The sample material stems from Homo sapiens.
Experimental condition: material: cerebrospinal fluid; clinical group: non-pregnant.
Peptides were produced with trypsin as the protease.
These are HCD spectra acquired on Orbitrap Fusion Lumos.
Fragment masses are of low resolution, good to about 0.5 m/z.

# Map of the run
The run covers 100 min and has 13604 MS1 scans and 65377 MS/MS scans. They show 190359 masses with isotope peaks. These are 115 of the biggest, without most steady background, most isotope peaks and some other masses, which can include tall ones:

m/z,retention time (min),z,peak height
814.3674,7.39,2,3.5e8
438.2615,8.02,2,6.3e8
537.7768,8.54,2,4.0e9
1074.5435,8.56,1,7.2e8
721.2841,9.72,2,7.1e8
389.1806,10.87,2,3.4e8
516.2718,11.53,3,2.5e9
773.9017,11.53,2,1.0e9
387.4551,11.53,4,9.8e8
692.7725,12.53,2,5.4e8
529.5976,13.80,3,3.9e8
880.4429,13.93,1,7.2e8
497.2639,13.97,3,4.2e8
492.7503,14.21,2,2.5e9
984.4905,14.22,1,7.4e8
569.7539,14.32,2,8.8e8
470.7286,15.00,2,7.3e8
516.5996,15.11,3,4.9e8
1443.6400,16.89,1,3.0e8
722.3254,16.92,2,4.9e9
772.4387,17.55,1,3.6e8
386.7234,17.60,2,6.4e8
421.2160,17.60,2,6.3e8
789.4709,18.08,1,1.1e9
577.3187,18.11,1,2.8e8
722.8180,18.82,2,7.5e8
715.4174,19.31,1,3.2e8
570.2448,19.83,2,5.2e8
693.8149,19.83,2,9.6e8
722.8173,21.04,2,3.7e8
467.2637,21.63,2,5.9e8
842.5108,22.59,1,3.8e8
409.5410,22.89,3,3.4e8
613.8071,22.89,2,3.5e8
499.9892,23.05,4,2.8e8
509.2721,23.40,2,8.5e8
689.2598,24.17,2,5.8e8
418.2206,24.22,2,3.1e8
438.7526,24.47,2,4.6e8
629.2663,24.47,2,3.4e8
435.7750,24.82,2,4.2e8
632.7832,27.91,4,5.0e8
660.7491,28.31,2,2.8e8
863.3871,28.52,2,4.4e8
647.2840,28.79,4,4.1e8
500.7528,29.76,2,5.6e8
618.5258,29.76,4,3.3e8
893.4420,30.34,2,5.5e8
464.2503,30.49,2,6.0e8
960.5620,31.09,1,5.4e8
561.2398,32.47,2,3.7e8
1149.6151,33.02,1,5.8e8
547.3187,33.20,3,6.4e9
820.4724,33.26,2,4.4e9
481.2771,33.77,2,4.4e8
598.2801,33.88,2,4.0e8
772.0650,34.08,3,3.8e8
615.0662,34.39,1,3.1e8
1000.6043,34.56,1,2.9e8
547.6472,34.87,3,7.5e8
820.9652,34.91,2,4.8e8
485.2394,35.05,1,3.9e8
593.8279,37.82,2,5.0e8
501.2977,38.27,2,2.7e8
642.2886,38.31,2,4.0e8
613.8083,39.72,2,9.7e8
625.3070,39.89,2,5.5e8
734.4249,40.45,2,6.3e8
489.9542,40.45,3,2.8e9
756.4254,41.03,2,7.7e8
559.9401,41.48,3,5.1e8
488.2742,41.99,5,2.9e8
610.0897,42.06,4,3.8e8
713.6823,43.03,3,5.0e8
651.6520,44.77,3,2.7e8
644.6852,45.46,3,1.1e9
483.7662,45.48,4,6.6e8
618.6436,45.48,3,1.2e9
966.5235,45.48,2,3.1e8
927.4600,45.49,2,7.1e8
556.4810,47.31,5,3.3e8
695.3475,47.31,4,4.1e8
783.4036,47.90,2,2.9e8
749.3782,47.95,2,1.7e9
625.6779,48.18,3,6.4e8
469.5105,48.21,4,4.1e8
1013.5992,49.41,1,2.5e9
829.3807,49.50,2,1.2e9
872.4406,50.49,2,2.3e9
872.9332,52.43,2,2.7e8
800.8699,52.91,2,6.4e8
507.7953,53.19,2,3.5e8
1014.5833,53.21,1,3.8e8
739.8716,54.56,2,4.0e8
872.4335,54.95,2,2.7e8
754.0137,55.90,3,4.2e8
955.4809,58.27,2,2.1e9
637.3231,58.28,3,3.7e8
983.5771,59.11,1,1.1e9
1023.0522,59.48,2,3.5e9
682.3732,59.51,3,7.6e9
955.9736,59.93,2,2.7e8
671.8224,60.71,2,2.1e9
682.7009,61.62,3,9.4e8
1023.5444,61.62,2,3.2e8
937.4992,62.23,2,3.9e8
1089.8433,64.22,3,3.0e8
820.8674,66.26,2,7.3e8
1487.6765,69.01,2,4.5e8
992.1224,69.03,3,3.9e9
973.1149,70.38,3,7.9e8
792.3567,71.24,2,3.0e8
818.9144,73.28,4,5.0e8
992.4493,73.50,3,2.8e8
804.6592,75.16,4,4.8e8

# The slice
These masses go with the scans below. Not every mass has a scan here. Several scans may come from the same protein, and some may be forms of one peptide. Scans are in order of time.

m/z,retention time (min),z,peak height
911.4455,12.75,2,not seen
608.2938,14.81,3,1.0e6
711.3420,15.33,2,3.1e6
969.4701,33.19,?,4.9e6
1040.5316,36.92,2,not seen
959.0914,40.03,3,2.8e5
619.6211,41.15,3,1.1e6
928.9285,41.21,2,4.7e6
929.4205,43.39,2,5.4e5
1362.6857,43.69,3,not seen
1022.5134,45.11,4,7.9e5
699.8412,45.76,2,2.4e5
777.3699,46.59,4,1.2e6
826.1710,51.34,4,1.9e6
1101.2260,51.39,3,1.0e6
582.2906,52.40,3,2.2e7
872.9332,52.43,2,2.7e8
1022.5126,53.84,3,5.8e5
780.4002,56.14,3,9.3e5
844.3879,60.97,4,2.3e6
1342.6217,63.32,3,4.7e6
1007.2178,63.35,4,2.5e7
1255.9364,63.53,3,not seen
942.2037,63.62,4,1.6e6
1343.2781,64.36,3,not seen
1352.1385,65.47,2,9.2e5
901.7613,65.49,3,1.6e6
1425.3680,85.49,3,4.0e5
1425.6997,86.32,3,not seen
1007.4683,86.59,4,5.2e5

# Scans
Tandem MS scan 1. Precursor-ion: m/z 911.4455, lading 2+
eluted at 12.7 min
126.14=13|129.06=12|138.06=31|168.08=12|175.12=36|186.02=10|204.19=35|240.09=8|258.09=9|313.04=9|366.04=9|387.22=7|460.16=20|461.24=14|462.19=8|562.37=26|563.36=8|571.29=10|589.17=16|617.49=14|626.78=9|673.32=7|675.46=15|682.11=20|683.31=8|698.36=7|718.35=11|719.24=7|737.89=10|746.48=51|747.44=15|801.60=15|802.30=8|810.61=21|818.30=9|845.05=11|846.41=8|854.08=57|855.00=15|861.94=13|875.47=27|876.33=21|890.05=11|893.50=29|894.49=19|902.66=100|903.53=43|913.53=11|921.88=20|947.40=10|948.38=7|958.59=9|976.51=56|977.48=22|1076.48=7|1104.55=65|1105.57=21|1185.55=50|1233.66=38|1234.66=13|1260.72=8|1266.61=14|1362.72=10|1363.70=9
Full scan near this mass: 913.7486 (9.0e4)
ID: DSQEEEKTEALTSAKR (confidence 99%)
Fragment annotation:
* 175.12 = y_1
* 461.24 = y_4
* 562.37 = y_5
* 675.46 = y_6
* 746.48 = y_7
* 875.47 = y_8
* 976.51 = y_9
* 1104.55 = y_10
* 1233.66 = y_11
* 617.49 = y_11²⁺
* 1362.72 = y_12
* 682.11 = y_12²⁺
* 810.61 = y_14²⁺
* 854.08 = y_15²⁺
* 460.16 = b_4
* 589.17 = b_5
* 718.35 = b_6
* 846.41 = b_7
* 947.40 = b_8
* 1076.48 = b_9
* 1260.72 = b_11
* 958.59 = y_9-H2O
* 845.05 = y_15-H2O²⁺
* 186.02 = b_2-NH3
* 313.04 = b_3-H2O
* 571.29 = b_5-H2O
* 818.30 = a_7
* 902.66 = precursor-H2O²⁺
* 563.36 = y_5 13C
* 747.44 = y_7 13C
* 948.38 = b_8 13C
* 977.48 = y_9 13C
* 1105.57 = y_10 13C
* 1234.66 = y_11 13C
* 1363.70 = y_12 13C

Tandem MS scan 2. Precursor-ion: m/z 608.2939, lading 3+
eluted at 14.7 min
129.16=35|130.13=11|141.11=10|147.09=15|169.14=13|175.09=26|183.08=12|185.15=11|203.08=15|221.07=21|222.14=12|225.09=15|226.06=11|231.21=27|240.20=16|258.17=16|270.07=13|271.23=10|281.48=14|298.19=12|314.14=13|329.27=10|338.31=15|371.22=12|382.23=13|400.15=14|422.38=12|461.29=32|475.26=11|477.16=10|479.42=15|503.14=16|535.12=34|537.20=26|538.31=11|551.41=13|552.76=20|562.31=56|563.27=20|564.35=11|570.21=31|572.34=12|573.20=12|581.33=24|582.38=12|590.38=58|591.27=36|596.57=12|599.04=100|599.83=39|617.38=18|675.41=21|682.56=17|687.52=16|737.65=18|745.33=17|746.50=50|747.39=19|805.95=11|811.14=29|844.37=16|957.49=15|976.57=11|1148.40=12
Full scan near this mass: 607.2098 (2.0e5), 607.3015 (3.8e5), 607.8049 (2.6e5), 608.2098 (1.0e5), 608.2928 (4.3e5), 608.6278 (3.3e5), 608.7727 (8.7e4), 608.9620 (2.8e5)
Against scan 1, this peptide measures about 0.98 Da heavier. Shared peaks include scan 1's y_1, y_4, y_5, y_6, y_7, y_9 and y_11²⁺.
ID: DSQ[+0.9840]EEEKTEALTSAKR (confidence 95%)
Fragment annotation:
* 175.09 = y_1
* 461.29 = y_4
* 562.31 = y_5
* 675.41 = y_6
* 338.31 = y_6²⁺
* 746.50 = y_7
* 976.57 = y_9
* 552.76 = y_10²⁺
* 617.38 = y_11²⁺
* 811.14 = y_14²⁺
* 570.21 = y_15³⁺
* 203.08 = b_2
* 590.38 = b_5
* 1148.40 = b_10
* 185.15 = b_2-H2O
* 314.14 = b_3-H2O
* 573.20 = b_5-NH3
* 231.21 = y_4²⁺ or b_4²⁺
* 563.27 = y_5 13C
* 747.39 = y_7 13C

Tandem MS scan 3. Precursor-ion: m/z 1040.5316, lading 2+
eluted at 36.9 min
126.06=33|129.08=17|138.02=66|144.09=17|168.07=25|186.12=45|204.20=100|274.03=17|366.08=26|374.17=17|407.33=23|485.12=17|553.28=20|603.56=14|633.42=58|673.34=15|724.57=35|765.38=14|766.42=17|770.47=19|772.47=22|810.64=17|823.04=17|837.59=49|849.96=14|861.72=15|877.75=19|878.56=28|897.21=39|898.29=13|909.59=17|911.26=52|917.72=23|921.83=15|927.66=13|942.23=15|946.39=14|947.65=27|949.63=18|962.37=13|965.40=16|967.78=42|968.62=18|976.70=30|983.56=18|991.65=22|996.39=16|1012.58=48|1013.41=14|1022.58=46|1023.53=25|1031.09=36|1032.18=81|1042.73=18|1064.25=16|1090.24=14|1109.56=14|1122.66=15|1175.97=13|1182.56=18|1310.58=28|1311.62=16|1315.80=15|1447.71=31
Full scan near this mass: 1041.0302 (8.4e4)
ID: VPEARPN[+0.9840]SMVVEHPEFLK (confidence 98%)
Fragment annotation:
* 407.33 = y_3
* 633.42 = y_5
* 770.47 = y_6
* 1315.80 = y_11
* 553.28 = b_5
* 765.38 = b_7
* 983.56 = b_9
* 1310.58 = b_12
* 1447.71 = b_13
* 724.57 = b_13²⁺
* 837.59 = b_15²⁺
* 911.26 = b_16²⁺
* 967.78 = b_17²⁺
* 129.08 = y_1-H2O
* 965.40 = b_9-H2O
* 1031.09 = precursor-H2O²⁺
* 1311.62 = b_12 13C

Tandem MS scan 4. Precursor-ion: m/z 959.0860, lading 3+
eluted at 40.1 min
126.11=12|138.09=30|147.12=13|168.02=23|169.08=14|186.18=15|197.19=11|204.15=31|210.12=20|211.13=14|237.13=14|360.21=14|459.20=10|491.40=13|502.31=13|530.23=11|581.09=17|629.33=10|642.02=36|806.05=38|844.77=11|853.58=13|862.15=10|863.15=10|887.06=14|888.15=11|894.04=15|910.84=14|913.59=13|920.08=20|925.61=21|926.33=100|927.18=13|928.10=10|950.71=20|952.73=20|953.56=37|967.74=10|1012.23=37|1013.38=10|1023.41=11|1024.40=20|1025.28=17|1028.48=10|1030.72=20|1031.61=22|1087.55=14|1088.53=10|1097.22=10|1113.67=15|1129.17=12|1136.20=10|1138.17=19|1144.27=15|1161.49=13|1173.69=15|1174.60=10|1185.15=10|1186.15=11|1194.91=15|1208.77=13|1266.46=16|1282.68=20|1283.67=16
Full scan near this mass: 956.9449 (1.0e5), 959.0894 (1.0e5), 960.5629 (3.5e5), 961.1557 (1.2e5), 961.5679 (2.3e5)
ID: VPFDAATLHTSTAMAAQ[+0.9840]HGMDDDGTGQ[+0.9840]K (confidence 80%)
Fragment annotation:
* 147.12 = y_1
* 491.40 = y_5
* 1024.40 = y_10
* 1161.49 = y_11
* 642.02 = y_19³⁺
* 1087.55 = y_21²⁺
* 1138.17 = y_22²⁺
* 1173.69 = y_23²⁺
* 1266.46 = y_25²⁺
* 894.04 = y_26³⁺
* 197.19 = b_2
* 459.20 = b_4
* 530.23 = b_5
* 502.31 = a_5
* 926.33 = b_18²⁺ or y_27³⁺

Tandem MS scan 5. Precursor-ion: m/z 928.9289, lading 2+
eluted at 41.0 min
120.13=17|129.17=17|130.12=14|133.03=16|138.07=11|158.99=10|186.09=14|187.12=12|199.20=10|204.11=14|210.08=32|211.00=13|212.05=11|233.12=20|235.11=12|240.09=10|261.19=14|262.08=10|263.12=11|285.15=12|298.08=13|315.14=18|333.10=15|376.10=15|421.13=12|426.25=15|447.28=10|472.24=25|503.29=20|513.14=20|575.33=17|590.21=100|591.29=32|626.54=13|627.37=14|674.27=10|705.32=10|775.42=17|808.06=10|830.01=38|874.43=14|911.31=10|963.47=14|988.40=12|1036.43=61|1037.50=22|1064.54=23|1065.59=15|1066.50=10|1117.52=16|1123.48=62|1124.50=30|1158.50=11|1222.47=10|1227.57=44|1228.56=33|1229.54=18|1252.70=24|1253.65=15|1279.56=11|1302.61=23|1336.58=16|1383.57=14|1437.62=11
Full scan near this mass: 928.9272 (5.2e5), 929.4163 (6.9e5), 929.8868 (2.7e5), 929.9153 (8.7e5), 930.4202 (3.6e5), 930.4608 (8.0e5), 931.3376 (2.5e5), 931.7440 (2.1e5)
ID: ESEQGVYTC[+57.0215]TAQGIWK (confidence 90%)
Fragment annotation:
* 333.10 = y_2
* 503.29 = y_4
* 963.47 = y_8
* 1064.54 = y_9
* 1227.57 = y_10
* 1383.57 = y_12
* 129.17 = y_1-H2O
* 315.14 = y_2-H2O
* 199.20 = b_2-H2O
* 513.14 = b_5-H2O
* 775.42 = b_7-H2O
* 1036.43 = b_9-H2O
* 1336.58 = b_12-H2O
* 158.99 = imm(W)
* 1037.50 = b_9-H2O 13C
* 1065.59 = y_9 13C
* 1228.56 = y_10 13C

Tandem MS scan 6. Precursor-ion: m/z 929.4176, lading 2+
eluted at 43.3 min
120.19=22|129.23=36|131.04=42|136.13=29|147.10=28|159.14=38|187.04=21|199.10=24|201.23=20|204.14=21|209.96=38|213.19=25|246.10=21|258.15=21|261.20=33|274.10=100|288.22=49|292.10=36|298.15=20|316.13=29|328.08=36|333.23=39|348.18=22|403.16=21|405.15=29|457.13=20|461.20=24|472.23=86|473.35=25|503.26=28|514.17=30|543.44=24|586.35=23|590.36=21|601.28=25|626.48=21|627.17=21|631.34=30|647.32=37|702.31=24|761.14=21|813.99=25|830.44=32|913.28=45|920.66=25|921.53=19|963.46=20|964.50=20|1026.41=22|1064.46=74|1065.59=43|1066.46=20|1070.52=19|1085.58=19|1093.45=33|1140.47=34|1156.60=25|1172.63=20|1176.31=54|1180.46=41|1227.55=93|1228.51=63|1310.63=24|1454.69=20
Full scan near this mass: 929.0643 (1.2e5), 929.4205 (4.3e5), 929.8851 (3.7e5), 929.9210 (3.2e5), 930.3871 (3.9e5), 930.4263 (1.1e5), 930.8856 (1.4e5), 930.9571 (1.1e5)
Relative to scan 5, this peptide measures about 0.98 Da heavier. Recurring here: scan 5's y_2, y_4, y_8, y_9 and y_10.
ID: ESEQ[+0.9840]GVYTC[+57.0215]TAQGIWK (confidence 95%)
Fragment annotation:
* 147.10 = y_1
* 333.23 = y_2
* 503.26 = y_4
* 702.31 = y_6
* 963.46 = y_8
* 1064.46 = y_9
* 1227.55 = y_10
* 1156.60 = b_10
* 316.13 = y_2-NH3
* 199.10 = b_2-H2O
* 328.08 = b_3-H2O
* 457.13 = b_4-H2O
* 514.17 = b_5-H2O
* 631.34 = y_5 or b_6
* 920.66 = precursor-H2O²⁺
* 136.13 = imm(Y)
* 159.14 = imm(W)
* 1065.59 = y_9 13C
* 1228.51 = y_10 13C

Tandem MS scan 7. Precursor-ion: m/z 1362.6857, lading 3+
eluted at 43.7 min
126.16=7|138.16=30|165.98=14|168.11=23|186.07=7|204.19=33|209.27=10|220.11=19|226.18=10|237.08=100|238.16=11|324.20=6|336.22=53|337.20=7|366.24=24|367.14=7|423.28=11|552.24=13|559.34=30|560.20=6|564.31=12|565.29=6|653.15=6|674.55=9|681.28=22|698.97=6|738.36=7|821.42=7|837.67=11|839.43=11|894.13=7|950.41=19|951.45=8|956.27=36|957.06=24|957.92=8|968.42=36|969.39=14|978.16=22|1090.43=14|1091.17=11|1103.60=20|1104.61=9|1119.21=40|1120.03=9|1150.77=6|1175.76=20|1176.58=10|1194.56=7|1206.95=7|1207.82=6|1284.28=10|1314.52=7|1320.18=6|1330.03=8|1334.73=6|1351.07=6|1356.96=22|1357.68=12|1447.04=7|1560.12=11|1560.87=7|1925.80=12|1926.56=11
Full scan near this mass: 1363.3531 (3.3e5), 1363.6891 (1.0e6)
ID: VHVSEEGTEPEAMLQVLGPKPALPAGTEDTAKEDAANRK (confidence 99%)
Fragment annotation:
* 559.34 = y_5
* 1103.60 = y_10
* 674.55 = y_12²⁺
* 894.13 = y_17²⁺
* 978.16 = y_19²⁺
* 1090.43 = y_21²⁺
* 1119.21 = y_22²⁺
* 1175.76 = y_23²⁺
* 1447.04 = y_28²⁺
* 1560.12 = y_30²⁺
* 1925.80 = y_37²⁺
* 1284.28 = y_37³⁺
* 1330.03 = y_38³⁺
* 237.08 = b_2
* 336.22 = b_3
* 423.28 = b_4
* 552.24 = b_5
* 681.28 = b_6
* 738.36 = b_7
* 839.43 = b_8
* 968.42 = b_9
* 1194.56 = b_11
* 698.97 = b_13²⁺
* 1150.77 = b_22²⁺
* 1206.95 = b_23²⁺
* 1320.18 = b_26²⁺
* 220.11 = b_2-NH3
* 821.42 = b_8-H2O
* 950.41 = b_9-H2O
* 209.27 = y_3²⁺ or a_2
* 837.67 = b_24³⁺ or y_16²⁺
* 1356.96 = precursor-H2O³⁺
* 560.20 = y_5 13C
* 951.45 = b_9-H2O 13C
* 969.39 = b_9 13C
* 1104.61 = y_10 13C

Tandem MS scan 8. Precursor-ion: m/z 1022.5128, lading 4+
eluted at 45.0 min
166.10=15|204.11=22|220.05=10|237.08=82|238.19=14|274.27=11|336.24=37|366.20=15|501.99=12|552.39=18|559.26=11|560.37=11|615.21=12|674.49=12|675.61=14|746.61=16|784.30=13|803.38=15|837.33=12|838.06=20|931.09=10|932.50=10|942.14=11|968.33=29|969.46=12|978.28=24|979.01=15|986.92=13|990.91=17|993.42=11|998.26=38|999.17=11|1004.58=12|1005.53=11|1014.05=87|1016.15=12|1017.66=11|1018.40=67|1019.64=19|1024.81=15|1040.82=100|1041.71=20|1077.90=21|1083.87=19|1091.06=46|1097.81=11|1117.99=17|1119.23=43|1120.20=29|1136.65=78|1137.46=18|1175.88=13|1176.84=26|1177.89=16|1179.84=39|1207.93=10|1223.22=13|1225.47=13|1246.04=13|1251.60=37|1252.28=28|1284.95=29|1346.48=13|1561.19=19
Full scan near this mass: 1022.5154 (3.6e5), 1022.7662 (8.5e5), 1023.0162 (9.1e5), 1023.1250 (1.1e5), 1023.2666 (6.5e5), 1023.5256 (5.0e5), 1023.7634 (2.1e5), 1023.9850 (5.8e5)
ID: VHVSEEGTEPEAMLQ[+0.9840]VLGPKPALPAGTEDTAKEDAANRK (confidence 45%) or VHVSEEGTEPEAMLQVLGPKPALPAGTEDTAKEDAANRK isolated at M+1 (confidence 10%) or VHVSEEGTEPEAMLQVLGPKPALPAGTEDTAKEDAAN[+0.9840]RK (confidence 10%)
Fragment annotation under the best match:
* 559.26 = y_5
* 803.38 = y_7
* 501.99 = y_9²⁺
* 837.33 = y_16²⁺
* 978.28 = y_19²⁺
* 1091.06 = y_21²⁺
* 1119.23 = y_22²⁺
* 1175.88 = y_23²⁺
* 784.30 = y_23³⁺
* 1225.47 = y_24²⁺
* 1346.48 = y_26²⁺
* 1040.82 = y_30³⁺
* 1083.87 = y_31³⁺
* 1136.65 = y_33³⁺
* 1251.60 = y_36³⁺
* 237.08 = b_2
* 336.24 = b_3
* 968.33 = b_9
* 1207.93 = b_23²⁺
* 552.39 = b_5 or y_10²⁺
* 674.49 = y_6 or y_12²⁺
* 1018.40 = precursor-H2O⁴⁺
* 969.46 = b_9 13C

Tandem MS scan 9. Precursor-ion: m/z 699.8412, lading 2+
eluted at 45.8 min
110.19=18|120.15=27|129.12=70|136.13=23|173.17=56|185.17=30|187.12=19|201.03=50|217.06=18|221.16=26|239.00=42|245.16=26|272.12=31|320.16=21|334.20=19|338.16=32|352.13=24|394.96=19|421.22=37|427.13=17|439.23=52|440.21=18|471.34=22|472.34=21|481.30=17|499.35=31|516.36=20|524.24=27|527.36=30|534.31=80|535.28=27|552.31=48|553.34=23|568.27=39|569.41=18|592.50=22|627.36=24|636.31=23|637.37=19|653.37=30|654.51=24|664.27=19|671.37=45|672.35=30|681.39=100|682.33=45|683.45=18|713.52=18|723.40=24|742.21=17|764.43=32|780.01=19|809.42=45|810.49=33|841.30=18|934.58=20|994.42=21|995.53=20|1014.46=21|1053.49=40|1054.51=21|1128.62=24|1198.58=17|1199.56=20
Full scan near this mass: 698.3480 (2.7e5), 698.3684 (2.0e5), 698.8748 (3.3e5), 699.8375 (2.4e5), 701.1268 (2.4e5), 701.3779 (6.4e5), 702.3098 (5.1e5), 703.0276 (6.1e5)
ID: TVALGSNVEFMCK (confidence 20%) or KAC[+57.0215]DELELHQR (confidence 10%)
Different peptides fit this precursor.
Fragment annotation under the best match:
* 1014.46 = y_9
* 1198.58 = y_11
* 201.03 = b_2
* 272.12 = b_3
* 742.21 = b_8
* 129.12 = y_1-H2O
* 173.17 = a_2
* 120.15 = imm(F)

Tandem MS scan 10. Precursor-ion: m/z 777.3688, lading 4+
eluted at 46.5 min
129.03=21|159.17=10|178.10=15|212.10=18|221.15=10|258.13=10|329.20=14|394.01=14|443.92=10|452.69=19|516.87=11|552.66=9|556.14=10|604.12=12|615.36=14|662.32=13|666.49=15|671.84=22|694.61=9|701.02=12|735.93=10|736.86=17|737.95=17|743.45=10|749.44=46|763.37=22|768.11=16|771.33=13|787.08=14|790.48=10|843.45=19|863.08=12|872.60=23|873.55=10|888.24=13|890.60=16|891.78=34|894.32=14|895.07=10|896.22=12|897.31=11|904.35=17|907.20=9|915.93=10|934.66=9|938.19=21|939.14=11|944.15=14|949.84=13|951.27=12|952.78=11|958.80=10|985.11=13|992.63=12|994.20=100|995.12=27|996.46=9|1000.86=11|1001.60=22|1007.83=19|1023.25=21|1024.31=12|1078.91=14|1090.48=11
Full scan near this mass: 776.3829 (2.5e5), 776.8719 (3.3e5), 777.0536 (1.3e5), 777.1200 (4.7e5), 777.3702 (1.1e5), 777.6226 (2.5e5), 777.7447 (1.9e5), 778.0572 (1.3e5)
ID: VDKGDSGQYTCYAVNEVGKDSCTAQLNIK (confidence 20%) or KEANPTPLTPGASSLSQLGAYLDSDDSNGSN (confidence 10%)
Different peptides fit this precursor.
Fragment annotation under the best match:
* 615.36 = y_5
* 890.60 = y_8
* 1078.91 = y_20²⁺
* 258.13 = b_5²⁺
* 944.15 = b_18²⁺

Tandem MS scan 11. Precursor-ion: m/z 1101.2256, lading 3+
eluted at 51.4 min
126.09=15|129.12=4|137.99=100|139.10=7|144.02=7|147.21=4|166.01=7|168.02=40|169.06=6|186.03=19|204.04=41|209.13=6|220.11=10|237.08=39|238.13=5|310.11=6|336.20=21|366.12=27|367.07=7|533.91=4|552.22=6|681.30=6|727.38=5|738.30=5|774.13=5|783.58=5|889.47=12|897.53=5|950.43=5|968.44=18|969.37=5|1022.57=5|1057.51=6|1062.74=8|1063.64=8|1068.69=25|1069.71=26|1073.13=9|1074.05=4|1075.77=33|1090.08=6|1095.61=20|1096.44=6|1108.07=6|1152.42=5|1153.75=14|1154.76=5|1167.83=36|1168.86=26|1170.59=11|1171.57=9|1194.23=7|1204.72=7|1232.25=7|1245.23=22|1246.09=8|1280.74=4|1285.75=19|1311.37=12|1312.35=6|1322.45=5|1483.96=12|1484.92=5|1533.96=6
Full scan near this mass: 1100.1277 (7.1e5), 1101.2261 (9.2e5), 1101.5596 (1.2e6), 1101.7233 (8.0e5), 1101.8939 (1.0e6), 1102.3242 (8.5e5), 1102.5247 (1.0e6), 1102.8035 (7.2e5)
Compared with scan 7, this peptide measures about 784.38 Da lighter. The peaks in common include scan 7's b_2, b_3, b_5, b_6, b_7 and b_9. Moved by the same mass, divided by the ion's charge: that scan's y_23²⁺ to 783.58 (y_16²⁺ here), y_30²⁺ to 1167.83 (y_23²⁺ here).
ID: VHVSEEGTEPEAMLQVLGPKPALPAGTEDTAK (confidence 90%)
Fragment annotation:
* 147.21 = y_1
* 889.47 = y_9
* 1170.59 = y_12
* 783.58 = y_16²⁺
* 1167.83 = y_23²⁺
* 1232.25 = y_24²⁺
* 1311.37 = y_26²⁺
* 1483.96 = y_29²⁺
* 237.08 = b_2
* 336.20 = b_3
* 552.22 = b_5
* 681.30 = b_6
* 738.30 = b_7
* 968.44 = b_9
* 129.12 = y_1-H2O
* 1280.74 = y_13-H2O
* 220.11 = b_2-NH3
* 950.43 = b_9-H2O
* 1057.51 = b_20-H2O²⁺
* 209.13 = a_2
* 1095.61 = precursor-H2O³⁺
* 969.37 = b_9 13C
* 1171.57 = y_12 13C

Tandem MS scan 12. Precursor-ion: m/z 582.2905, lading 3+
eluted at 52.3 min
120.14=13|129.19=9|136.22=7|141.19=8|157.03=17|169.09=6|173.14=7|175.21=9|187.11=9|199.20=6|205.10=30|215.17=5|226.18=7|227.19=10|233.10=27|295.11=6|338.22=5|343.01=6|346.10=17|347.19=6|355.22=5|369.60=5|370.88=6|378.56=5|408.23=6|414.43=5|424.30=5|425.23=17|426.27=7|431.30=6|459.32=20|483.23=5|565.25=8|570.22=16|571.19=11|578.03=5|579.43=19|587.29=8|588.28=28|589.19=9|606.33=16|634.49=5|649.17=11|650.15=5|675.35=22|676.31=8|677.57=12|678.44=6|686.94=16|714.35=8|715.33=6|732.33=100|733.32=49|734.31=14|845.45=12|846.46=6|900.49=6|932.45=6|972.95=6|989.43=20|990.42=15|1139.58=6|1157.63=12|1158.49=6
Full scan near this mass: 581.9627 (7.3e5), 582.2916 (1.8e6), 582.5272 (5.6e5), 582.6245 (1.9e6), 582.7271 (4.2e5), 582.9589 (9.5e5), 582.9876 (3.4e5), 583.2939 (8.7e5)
ID: TMLLQ[+0.9840]PAGSLGSYSYR (confidence 90%)
Fragment annotation:
* 175.21 = y_1
* 338.22 = y_2
* 425.23 = y_3
* 675.35 = y_5
* 732.33 = y_6
* 845.45 = y_7
* 932.45 = y_8
* 989.43 = y_9
* 233.10 = b_2
* 346.10 = b_3
* 459.32 = b_4
* 900.49 = b_9
* 157.03 = y_1-H2O
* 408.23 = y_3-NH3
* 714.35 = y_6-H2O
* 215.17 = b_2-H2O
* 205.10 = a_2
* 431.30 = a_4
* 579.43 = y_11²⁺ or b_12²⁺
* 588.28 = y_4 or b_5
* 1157.63 = b_12 or y_11
* 136.22 = imm(Y)
* 676.31 = y_5 13C
* 733.32 = y_6 13C
* 846.46 = y_7 13C
* 990.42 = y_9 13C

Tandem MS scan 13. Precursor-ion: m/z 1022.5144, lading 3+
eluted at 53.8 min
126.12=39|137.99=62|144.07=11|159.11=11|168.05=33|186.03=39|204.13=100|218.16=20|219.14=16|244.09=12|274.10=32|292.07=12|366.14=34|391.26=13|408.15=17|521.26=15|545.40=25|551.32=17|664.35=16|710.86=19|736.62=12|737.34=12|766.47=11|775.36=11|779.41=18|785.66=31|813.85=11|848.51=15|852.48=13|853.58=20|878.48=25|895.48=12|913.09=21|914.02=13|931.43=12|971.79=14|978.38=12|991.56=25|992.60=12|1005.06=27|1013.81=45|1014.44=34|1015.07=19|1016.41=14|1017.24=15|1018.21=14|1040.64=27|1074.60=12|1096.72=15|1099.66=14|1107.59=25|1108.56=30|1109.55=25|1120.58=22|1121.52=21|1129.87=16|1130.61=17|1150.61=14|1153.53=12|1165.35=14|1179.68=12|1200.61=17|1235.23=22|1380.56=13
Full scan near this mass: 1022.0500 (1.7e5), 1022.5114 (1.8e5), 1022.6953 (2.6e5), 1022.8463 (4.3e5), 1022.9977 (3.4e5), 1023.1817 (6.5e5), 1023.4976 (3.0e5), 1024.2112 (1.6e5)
ID: unassigned

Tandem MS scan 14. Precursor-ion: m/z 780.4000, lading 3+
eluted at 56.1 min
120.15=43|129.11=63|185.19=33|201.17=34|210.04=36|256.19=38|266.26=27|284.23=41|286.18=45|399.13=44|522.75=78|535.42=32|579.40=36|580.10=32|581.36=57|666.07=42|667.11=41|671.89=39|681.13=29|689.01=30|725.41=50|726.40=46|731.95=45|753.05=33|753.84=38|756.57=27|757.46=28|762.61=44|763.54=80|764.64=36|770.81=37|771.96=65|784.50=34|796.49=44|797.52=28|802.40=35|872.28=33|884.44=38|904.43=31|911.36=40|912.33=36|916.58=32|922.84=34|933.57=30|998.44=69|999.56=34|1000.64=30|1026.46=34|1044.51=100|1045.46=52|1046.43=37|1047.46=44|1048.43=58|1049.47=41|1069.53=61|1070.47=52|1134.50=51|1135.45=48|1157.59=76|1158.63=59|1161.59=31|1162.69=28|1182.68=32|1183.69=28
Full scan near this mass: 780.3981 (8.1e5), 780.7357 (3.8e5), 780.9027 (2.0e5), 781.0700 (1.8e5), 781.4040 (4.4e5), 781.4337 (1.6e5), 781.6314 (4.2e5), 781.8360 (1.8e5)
ID: EATSHYIIELLASDAGSPSLHK (confidence 99%)
Fragment annotation:
* 284.23 = y_2
* 581.36 = y_5
* 725.41 = y_7
* 796.49 = y_8
* 911.36 = y_9
* 998.44 = y_10
* 1069.53 = y_11
* 535.42 = y_11²⁺
* 1182.68 = y_12
* 201.17 = b_2
* 802.40 = b_7
* 1044.51 = b_9
* 522.75 = b_9²⁺
* 1157.59 = b_10
* 579.40 = b_10²⁺
* 129.11 = y_1-H2O
* 266.26 = y_2-H2O
* 797.52 = y_8 13C
* 999.56 = y_10 13C
* 1045.46 = b_9 13C
* 1158.63 = b_10 13C
* 1183.69 = y_12 13C

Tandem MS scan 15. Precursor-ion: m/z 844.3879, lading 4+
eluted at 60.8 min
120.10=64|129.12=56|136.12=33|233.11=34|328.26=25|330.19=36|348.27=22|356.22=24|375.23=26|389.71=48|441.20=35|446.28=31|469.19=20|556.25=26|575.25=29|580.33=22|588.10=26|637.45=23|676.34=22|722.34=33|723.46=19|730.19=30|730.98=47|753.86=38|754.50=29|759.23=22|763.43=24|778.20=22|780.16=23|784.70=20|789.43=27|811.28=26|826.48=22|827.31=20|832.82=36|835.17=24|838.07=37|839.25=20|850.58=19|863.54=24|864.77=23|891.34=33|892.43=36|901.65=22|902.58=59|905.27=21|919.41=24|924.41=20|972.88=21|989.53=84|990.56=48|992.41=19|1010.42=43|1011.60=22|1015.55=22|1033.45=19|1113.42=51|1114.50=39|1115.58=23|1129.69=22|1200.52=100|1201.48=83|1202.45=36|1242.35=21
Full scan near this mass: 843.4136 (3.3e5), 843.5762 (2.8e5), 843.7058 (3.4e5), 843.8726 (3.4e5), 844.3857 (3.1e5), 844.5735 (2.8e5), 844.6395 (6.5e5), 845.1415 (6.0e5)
ID: DHNC[+57.0215]HNLPEGVADLTQIDVNVQDHFWDGK isolated at M+1 (confidence 70%) or DHNC[+57.0215]HNLPEGVADLTQIDVNVQ[+0.9840]DHFWDGK (confidence 5%)
The 1 Da shift has two readings: isotope or deamidation.
Fragment annotation under the best match:
* 789.43 = y_6
* 1242.35 = y_22²⁺
* 778.20 = b_6
* 389.71 = b_6²⁺
* 891.34 = b_7
* 446.28 = b_7²⁺
* 588.10 = b_10²⁺
* 637.45 = b_11²⁺
* 129.12 = y_1-H2O
* 730.19 = b_13²⁺ or y_12²⁺
* 892.43 = b_16-H2O²⁺ or y_15-H2O²⁺
* 901.65 = y_15²⁺ or b_16²⁺
* 1015.55 = y_17²⁺ or b_18²⁺
* 120.10 = imm(F)

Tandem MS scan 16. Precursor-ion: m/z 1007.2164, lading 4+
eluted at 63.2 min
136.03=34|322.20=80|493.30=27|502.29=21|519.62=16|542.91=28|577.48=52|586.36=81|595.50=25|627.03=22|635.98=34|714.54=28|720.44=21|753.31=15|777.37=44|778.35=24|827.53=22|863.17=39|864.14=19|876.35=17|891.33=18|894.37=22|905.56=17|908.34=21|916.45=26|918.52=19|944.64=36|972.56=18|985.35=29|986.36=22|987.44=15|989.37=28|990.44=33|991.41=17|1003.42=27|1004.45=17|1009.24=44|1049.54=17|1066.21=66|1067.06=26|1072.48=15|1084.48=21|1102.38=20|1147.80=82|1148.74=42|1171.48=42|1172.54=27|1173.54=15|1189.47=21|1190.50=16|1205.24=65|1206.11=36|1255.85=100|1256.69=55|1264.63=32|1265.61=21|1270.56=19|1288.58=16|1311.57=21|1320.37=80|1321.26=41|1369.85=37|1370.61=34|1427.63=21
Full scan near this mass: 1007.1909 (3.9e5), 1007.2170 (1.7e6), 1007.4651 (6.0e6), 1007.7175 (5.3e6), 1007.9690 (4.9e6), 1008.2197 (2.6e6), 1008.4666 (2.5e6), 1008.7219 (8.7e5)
ID: SPHWGSTYSVSVVETDYDQYALLYSQGSKGPGEDFR (confidence 99%)
Fragment annotation:
* 720.44 = y_6
* 777.37 = y_7
* 905.56 = y_8
* 1049.54 = y_10
* 1264.63 = y_12
* 1427.63 = y_13
* 714.54 = y_13²⁺
* 827.53 = y_15²⁺
* 863.17 = y_16²⁺
* 944.64 = y_17²⁺
* 1066.21 = y_19²⁺
* 1147.80 = y_20²⁺
* 1205.24 = y_21²⁺
* 1255.85 = y_22²⁺
* 1320.37 = y_23²⁺
* 1369.85 = y_24²⁺
* 753.31 = b_7
* 916.45 = b_8
* 1003.42 = b_9
* 502.29 = b_9²⁺
* 1102.38 = b_10
* 1189.47 = b_11
* 595.50 = b_11²⁺
* 1288.58 = b_12
* 985.35 = b_9-H2O
* 1084.48 = b_10-H2O
* 1171.48 = b_11-H2O
* 1270.56 = b_12-H2O
* 322.20 = y_2 or b_3
* 136.03 = imm(Y)
* 778.35 = y_7 13C
* 986.36 = b_9-H2O 13C
* 1004.45 = b_9 13C
* 1172.54 = b_11-H2O 13C
* 1190.50 = b_11 13C
* 1265.61 = y_12 13C

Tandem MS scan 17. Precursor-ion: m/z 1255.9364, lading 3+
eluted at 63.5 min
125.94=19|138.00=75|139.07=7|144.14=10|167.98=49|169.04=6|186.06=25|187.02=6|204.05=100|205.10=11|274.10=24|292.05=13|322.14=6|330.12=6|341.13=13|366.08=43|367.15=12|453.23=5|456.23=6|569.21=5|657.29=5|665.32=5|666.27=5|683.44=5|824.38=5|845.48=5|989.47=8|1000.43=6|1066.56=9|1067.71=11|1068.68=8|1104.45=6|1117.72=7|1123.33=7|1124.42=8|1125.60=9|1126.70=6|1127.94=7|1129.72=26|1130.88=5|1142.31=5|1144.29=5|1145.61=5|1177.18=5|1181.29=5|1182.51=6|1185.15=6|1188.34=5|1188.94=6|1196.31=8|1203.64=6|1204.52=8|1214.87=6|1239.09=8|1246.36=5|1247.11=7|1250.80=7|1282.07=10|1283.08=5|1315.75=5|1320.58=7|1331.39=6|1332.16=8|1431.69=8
ID: VSNGAGTMSVSLVADENPFAQGALKSEDC[+57.0215]FILDHGK isolated at M+1 (confidence 60%) or VSNGAGTMSVSLVADEN[+0.9840]PFAQGALKSEDC[+57.0215]FILDHGK (confidence 10%) or VSNGAGTMSVSLVADENPFAQ[+0.9840]GALKSEDC[+57.0215]FILDHGK (confidence 10%) or VSN[+0.9840]GAGTMSVSLVADENPFAQGALKSEDC[+57.0215]FILDHGK (confidence 10%)
The 1 Da shift has two readings: isotope or deamidation.
Fragment annotation under the best match:
* 204.05 = y_2
* 341.13 = y_3
* 456.23 = y_4
* 989.47 = y_8
* 1320.58 = y_11
* 845.48 = y_15²⁺
* 1282.07 = y_23²⁺
* 1203.64 = b_13
* 186.06 = y_2-H2O
* 665.32 = y_6-NH3

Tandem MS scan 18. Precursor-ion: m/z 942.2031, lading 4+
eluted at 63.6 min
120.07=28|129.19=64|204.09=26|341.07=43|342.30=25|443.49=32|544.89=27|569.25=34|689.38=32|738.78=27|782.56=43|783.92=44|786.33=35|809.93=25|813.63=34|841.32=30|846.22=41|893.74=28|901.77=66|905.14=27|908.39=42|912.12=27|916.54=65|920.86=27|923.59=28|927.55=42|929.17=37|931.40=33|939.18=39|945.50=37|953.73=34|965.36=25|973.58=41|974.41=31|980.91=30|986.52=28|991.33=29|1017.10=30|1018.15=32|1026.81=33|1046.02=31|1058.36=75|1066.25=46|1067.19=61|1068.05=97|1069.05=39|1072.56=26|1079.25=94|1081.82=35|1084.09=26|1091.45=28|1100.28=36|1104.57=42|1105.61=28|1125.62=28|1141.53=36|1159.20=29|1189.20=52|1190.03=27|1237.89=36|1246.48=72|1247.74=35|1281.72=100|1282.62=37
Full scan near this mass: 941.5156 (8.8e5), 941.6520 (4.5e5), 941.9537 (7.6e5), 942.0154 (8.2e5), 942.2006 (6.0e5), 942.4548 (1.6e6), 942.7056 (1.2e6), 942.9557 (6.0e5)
ID: VSNGAGTMSVSLVADENPFAQGALKSEDC[+57.0215]FILDHGK isolated at M+1 (confidence 40%) or VSN[+0.9840]GAGTMSVSLVADENPFAQGALKSEDC[+57.0215]FILDHGK (confidence 10%) or VSNGAGTMSVSLVADENPFAQ[+0.9840]GALKSEDC[+57.0215]FILDHGK (confidence 10%)
Fragment annotation under the best match:
* 204.09 = y_2
* 341.07 = y_3
* 569.25 = y_5
* 1246.48 = y_22²⁺
* 1281.72 = y_23²⁺
* 991.33 = b_11
* 939.18 = b_19²⁺
* 1159.20 = b_24²⁺
* 129.19 = y_1-H2O
* 965.36 = b_20-H2O²⁺
* 1067.19 = y_19²⁺ or b_22²⁺
* 1104.57 = y_9 or b_12
* 120.07 = imm(F)

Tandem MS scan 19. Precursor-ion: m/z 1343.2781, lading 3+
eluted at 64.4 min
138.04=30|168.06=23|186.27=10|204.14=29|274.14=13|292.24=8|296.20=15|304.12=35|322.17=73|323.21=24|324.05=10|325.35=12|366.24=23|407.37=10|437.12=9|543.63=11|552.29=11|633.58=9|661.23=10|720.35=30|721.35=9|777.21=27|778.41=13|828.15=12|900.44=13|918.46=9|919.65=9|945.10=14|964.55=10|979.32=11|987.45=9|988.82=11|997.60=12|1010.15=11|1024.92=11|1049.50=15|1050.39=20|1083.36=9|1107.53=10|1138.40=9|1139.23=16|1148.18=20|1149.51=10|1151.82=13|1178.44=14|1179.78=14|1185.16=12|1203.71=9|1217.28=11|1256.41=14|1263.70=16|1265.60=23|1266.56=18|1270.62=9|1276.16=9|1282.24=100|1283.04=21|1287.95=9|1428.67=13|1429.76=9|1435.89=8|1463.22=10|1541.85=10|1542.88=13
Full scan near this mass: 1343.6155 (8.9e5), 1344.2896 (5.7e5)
ID: SPHWGSTYSVSVVETDYDQYALLYSQ[+0.9840]GSKGPGEDFR isolated at M+1 (confidence 25%) or SPHWGSTYSVSVVETDYDQ[+0.9840]YALLYSQ[+0.9840]GSKGPGEDFR (confidence 10%)
The 1 Da shift has two readings: isotope or deamidation.
Fragment annotation under the best match:
* 437.12 = y_3
* 720.35 = y_6
* 777.21 = y_7
* 1049.50 = y_10
* 1178.44 = y_11
* 1265.60 = y_12
* 633.58 = y_12²⁺
* 1428.67 = y_13
* 1541.85 = y_14
* 828.15 = y_15²⁺
* 945.10 = y_17²⁺
* 1148.18 = y_20²⁺
* 1256.41 = y_22²⁺
* 1463.22 = y_26²⁺
* 1151.82 = b_20²⁺
* 1270.62 = b_12-H2O
* 304.12 = b_3-H2O or y_2-H2O
* 322.17 = y_2 or b_3
* 721.35 = y_6 13C
* 778.41 = y_7 13C
* 1266.56 = y_12 13C
* 1429.76 = y_13 13C

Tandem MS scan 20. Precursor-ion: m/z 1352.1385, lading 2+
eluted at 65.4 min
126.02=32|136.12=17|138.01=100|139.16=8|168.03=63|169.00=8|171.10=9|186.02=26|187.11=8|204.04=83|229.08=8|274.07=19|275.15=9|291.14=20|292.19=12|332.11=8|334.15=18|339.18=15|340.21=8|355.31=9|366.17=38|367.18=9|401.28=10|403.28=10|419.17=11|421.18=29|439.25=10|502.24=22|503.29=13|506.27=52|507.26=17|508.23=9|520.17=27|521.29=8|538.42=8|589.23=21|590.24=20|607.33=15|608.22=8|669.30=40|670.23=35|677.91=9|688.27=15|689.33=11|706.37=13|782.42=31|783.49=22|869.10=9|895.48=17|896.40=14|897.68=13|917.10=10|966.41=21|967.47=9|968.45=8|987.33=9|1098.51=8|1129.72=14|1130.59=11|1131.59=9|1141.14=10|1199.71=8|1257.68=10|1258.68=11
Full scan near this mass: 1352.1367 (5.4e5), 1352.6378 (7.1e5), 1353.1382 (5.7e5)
ID: STYSVSVVETDYDQYALLYSQGSK (confidence 90%)
Fragment annotation:
* 291.14 = y_3
* 419.17 = y_4
* 506.27 = y_5
* 669.30 = y_6
* 782.42 = y_7
* 895.48 = y_8
* 966.41 = y_9
* 1129.72 = y_10
* 1257.68 = y_11
* 439.25 = b_4
* 401.28 = y_4-H2O
* 171.10 = b_2-H2O
* 334.15 = b_3-H2O
* 421.18 = b_4-H2O
* 520.17 = b_5-H2O
* 607.33 = b_6-H2O
* 706.37 = b_7-H2O
* 136.12 = imm(Y)
* 507.26 = y_5 13C
* 521.29 = b_5-H2O 13C
* 967.47 = y_9 13C
* 1130.59 = y_10 13C

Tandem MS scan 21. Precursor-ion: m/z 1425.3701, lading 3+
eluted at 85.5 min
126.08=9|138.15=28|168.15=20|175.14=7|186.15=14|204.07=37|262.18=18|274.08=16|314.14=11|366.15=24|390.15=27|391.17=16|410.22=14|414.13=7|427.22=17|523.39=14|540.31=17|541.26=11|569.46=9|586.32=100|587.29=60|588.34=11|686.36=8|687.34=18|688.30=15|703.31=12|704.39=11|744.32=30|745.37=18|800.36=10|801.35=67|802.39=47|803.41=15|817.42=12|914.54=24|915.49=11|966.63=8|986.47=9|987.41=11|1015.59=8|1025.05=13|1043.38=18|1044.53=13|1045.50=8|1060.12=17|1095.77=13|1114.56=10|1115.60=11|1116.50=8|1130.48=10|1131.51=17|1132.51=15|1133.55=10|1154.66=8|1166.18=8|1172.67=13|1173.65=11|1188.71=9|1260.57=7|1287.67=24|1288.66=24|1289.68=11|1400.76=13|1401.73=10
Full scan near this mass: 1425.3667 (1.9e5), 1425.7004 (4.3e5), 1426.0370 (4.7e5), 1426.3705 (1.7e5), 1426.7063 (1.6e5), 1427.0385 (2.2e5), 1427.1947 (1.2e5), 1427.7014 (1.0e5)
ID: QGQIIYNWQ[+0.9840]GAQSTQDEVAASAILTAQLDEELGGTPVQSR (confidence 35%) or QGQIIYN[+0.9840]WQGAQSTQDEVAASAILTAQLDEELGGTPVQSR (confidence 15%) or QGQIIYNWQGAQSTQDEVAASAILTAQ[+0.9840]LDEELGGTPVQSR (confidence 15%) or QGQIIYNWQGAQSTQDEVAASAILTAQLDEELGGTPVQ[+0.9840]SR (confidence 10%)
The site of the modification is ambiguous.
Fragment annotation under the best match:
* 175.14 = y_1
* 262.18 = y_2
* 390.15 = y_3
* 586.32 = y_5
* 687.34 = y_6
* 744.32 = y_7
* 801.35 = y_8
* 914.54 = y_9
* 1172.67 = y_11
* 1400.76 = y_13
* 186.15 = b_2
* 314.14 = b_3
* 427.22 = b_4
* 540.31 = b_5
* 703.31 = b_6
* 817.42 = b_7
* 1260.57 = b_11
* 1060.12 = b_19²⁺
* 1095.77 = b_20²⁺
* 168.15 = b_2-H2O
* 410.22 = b_4-NH3
* 686.36 = b_6-NH3
* 986.47 = b_8-NH3
* 1115.60 = b_9-NH3
* 800.36 = b_7-NH3 or y_15²⁺
* 1043.38 = y_20²⁺ or y_10
* 1114.56 = b_9-H2O or y_22²⁺
* 1154.66 = y_23-H2O²⁺ or y_11-H2O
* 1287.67 = y_12 or b_24²⁺
* 745.37 = y_7 13C
* 915.49 = y_9 13C
* 1116.50 = b_9-NH3 13C
* 1173.65 = y_11 13C
* 1401.73 = y_13 13C

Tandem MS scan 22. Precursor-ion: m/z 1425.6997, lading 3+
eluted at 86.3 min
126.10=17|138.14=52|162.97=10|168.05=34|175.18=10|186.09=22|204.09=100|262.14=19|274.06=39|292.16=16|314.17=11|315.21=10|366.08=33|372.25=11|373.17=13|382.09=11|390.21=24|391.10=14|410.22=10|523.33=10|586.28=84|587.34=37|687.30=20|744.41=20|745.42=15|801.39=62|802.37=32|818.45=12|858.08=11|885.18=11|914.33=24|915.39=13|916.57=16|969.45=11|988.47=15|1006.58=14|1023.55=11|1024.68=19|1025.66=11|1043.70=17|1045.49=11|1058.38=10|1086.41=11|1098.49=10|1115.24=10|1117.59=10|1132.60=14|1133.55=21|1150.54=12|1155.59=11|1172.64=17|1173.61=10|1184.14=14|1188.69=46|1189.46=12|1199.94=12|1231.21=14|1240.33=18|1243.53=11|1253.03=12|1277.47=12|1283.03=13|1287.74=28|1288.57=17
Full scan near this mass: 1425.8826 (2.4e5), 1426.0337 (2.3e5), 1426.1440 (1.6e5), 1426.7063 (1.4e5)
ID: QGQIIYN[+0.9840]WQGAQSTQDEVAASAILTAQLDEELGGTPVQSR isolated at M+1 (confidence 80%)
Fragment annotation:
* 175.18 = y_1
* 262.14 = y_2
* 390.21 = y_3
* 586.28 = y_5
* 687.30 = y_6
* 744.41 = y_7
* 801.39 = y_8
* 1172.64 = y_11
* 186.09 = b_2
* 314.17 = b_3
* 818.45 = b_7
* 1132.60 = b_9
* 1231.21 = b_23²⁺
* 1155.59 = y_11-NH3
* 168.05 = b_2-H2O
* 410.22 = b_4-NH3
* 523.33 = b_5-NH3
* 1243.53 = b_11-NH3
* 373.17 = y_3-NH3 or y_7²⁺
* 1287.74 = b_24²⁺ or y_12
* 587.34 = y_5 13C
* 802.37 = y_8 13C
* 1173.61 = y_11 13C

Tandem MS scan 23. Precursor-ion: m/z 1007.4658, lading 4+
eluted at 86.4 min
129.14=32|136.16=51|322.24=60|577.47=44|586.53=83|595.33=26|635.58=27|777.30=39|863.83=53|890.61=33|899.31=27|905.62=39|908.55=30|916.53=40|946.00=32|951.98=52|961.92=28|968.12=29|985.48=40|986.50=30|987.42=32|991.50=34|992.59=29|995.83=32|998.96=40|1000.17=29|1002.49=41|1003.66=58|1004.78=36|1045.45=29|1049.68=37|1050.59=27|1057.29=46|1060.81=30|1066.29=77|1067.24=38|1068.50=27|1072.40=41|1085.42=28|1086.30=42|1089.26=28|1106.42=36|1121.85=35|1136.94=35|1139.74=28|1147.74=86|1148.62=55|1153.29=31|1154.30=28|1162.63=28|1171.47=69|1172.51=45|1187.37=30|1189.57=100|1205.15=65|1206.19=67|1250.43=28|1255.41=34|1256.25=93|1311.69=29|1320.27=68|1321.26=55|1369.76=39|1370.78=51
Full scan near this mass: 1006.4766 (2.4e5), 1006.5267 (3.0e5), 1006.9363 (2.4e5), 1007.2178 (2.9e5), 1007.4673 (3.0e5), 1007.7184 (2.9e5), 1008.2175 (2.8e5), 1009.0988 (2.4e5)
ID: SPHWGSTYSVSVVETDYDQYALLYSQGSKGPGEDFR isolated at M+1 (confidence 85%)
Fragment annotation:
* 777.30 = y_7
* 905.62 = y_8
* 992.59 = y_9
* 1049.68 = y_10
* 1066.29 = y_19²⁺
* 1147.74 = y_20²⁺
* 1205.15 = y_21²⁺
* 1320.27 = y_23²⁺
* 916.53 = b_8
* 1189.57 = b_11
* 595.33 = b_11²⁺
* 1187.37 = b_21²⁺
* 985.48 = b_9-H2O
* 322.24 = y_2 or b_3
* 1369.76 = y_24²⁺ or b_13-H2O
* 136.16 = imm(Y)
* 986.50 = b_9-H2O 13C
* 1050.59 = y_10 13C

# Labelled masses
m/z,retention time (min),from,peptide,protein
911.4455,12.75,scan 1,DSQEEEKTEALTSAKR,GSN
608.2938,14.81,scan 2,DSQ[+0.9840]EEEKTEALTSAKR,GSN
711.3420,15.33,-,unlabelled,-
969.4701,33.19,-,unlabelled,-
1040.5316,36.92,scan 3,VPEARPN[+0.9840]SMVVEHPEFLK,GSN
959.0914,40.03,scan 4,VPFDAATLHTSTAMAAQ[+0.9840]HGMDDDGTGQ[+0.9840]K (uncertain),"GSN, if the peptide is right"
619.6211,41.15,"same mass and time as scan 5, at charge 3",ESEQGVYTC[+57.0215]TAQGIWK,C1R
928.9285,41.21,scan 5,ESEQGVYTC[+57.0215]TAQGIWK,C1R
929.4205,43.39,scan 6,ESEQ[+0.9840]GVYTC[+57.0215]TAQGIWK,C1R
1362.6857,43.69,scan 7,VHVSEEGTEPEAMLQVLGPKPALPAGTEDTAKEDAANRK,GSN
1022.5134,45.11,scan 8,VHVSEEGTEPEAMLQ[+0.9840]VLGPKPALPAGTEDTAKEDAANRK (only a guess),"GSN, if the peptide is right"
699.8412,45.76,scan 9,TVALGSNVEFMCK (only a guess),"FGFR1, if the peptide is right"
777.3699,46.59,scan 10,VDKGDSGQYTCYAVNEVGKDSCTAQLNIK (only a guess),"TTN, if the peptide is right"
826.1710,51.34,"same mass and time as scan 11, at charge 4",VHVSEEGTEPEAMLQVLGPKPALPAGTEDTAK,GSN
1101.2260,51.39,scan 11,VHVSEEGTEPEAMLQVLGPKPALPAGTEDTAK,GSN
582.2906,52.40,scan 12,TMLLQ[+0.9840]PAGSLGSYSYR,PTGDS
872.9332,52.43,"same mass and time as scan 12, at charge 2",TMLLQ[+0.9840]PAGSLGSYSYR,PTGDS
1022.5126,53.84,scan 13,unlabelled,-
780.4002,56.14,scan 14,EATSHYIIELLASDAGSPSLHK,PCDHGC5
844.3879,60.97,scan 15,DHNC[+57.0215]HNLPEGVADLTQIDVNVQDHFWDGK isolated at M+1 (uncertain),"SCRG1, if the peptide is right"
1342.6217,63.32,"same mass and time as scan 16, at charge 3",SPHWGSTYSVSVVETDYDQYALLYSQGSKGPGEDFR,PTGDS
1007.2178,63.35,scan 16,SPHWGSTYSVSVVETDYDQYALLYSQGSKGPGEDFR,PTGDS
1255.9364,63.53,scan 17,VSNGAGTMSVSLVADENPFAQGALKSEDC[+57.0215]FILDHGK isolated at M+1 (uncertain),GSN
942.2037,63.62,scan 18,VSNGAGTMSVSLVADENPFAQGALKSEDC[+57.0215]FILDHGK isolated at M+1 (only a guess),"GSN, if the peptide is right"
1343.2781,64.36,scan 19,SPHWGSTYSVSVVETDYDQYALLYSQ[+0.9840]GSKGPGEDFR isolated at M+1 (only a guess),"PTGDS, if the peptide is right"
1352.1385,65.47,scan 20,STYSVSVVETDYDQYALLYSQGSK,PTGDS
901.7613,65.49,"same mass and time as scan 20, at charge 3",STYSVSVVETDYDQYALLYSQGSK,PTGDS
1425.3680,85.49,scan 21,QGQIIYNWQ[+0.9840]GAQSTQDEVAASAILTAQLDEELGGTPVQSR (only a guess),"GSN, if the peptide is right"
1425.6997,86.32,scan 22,QGQIIYN[+0.9840]WQGAQSTQDEVAASAILTAQLDEELGGTPVQSR isolated at M+1 (uncertain),"GSN, if the peptide is right"
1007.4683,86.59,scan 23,SPHWGSTYSVSVVETDYDQYALLYSQGSKGPGEDFR isolated at M+1,PTGDS

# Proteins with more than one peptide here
- Scans 1, 2, 3, 7, 11 and 17: 5 peptides of Gelsolin (GSN, P06396). These scans cover residues 44-61, 258-296, 303-338 and 714-729 of its 782 residues. Scans 4, 8, 18, 21 and 22 may belong here too.
- Scans 12, 16, 20 and 23: 3 peptides of Prostaglandin-H2 D-isomerase (PTGDS, P41222). These scans cover residues 93-144 of its 190 residues. Scan 19 may belong here too.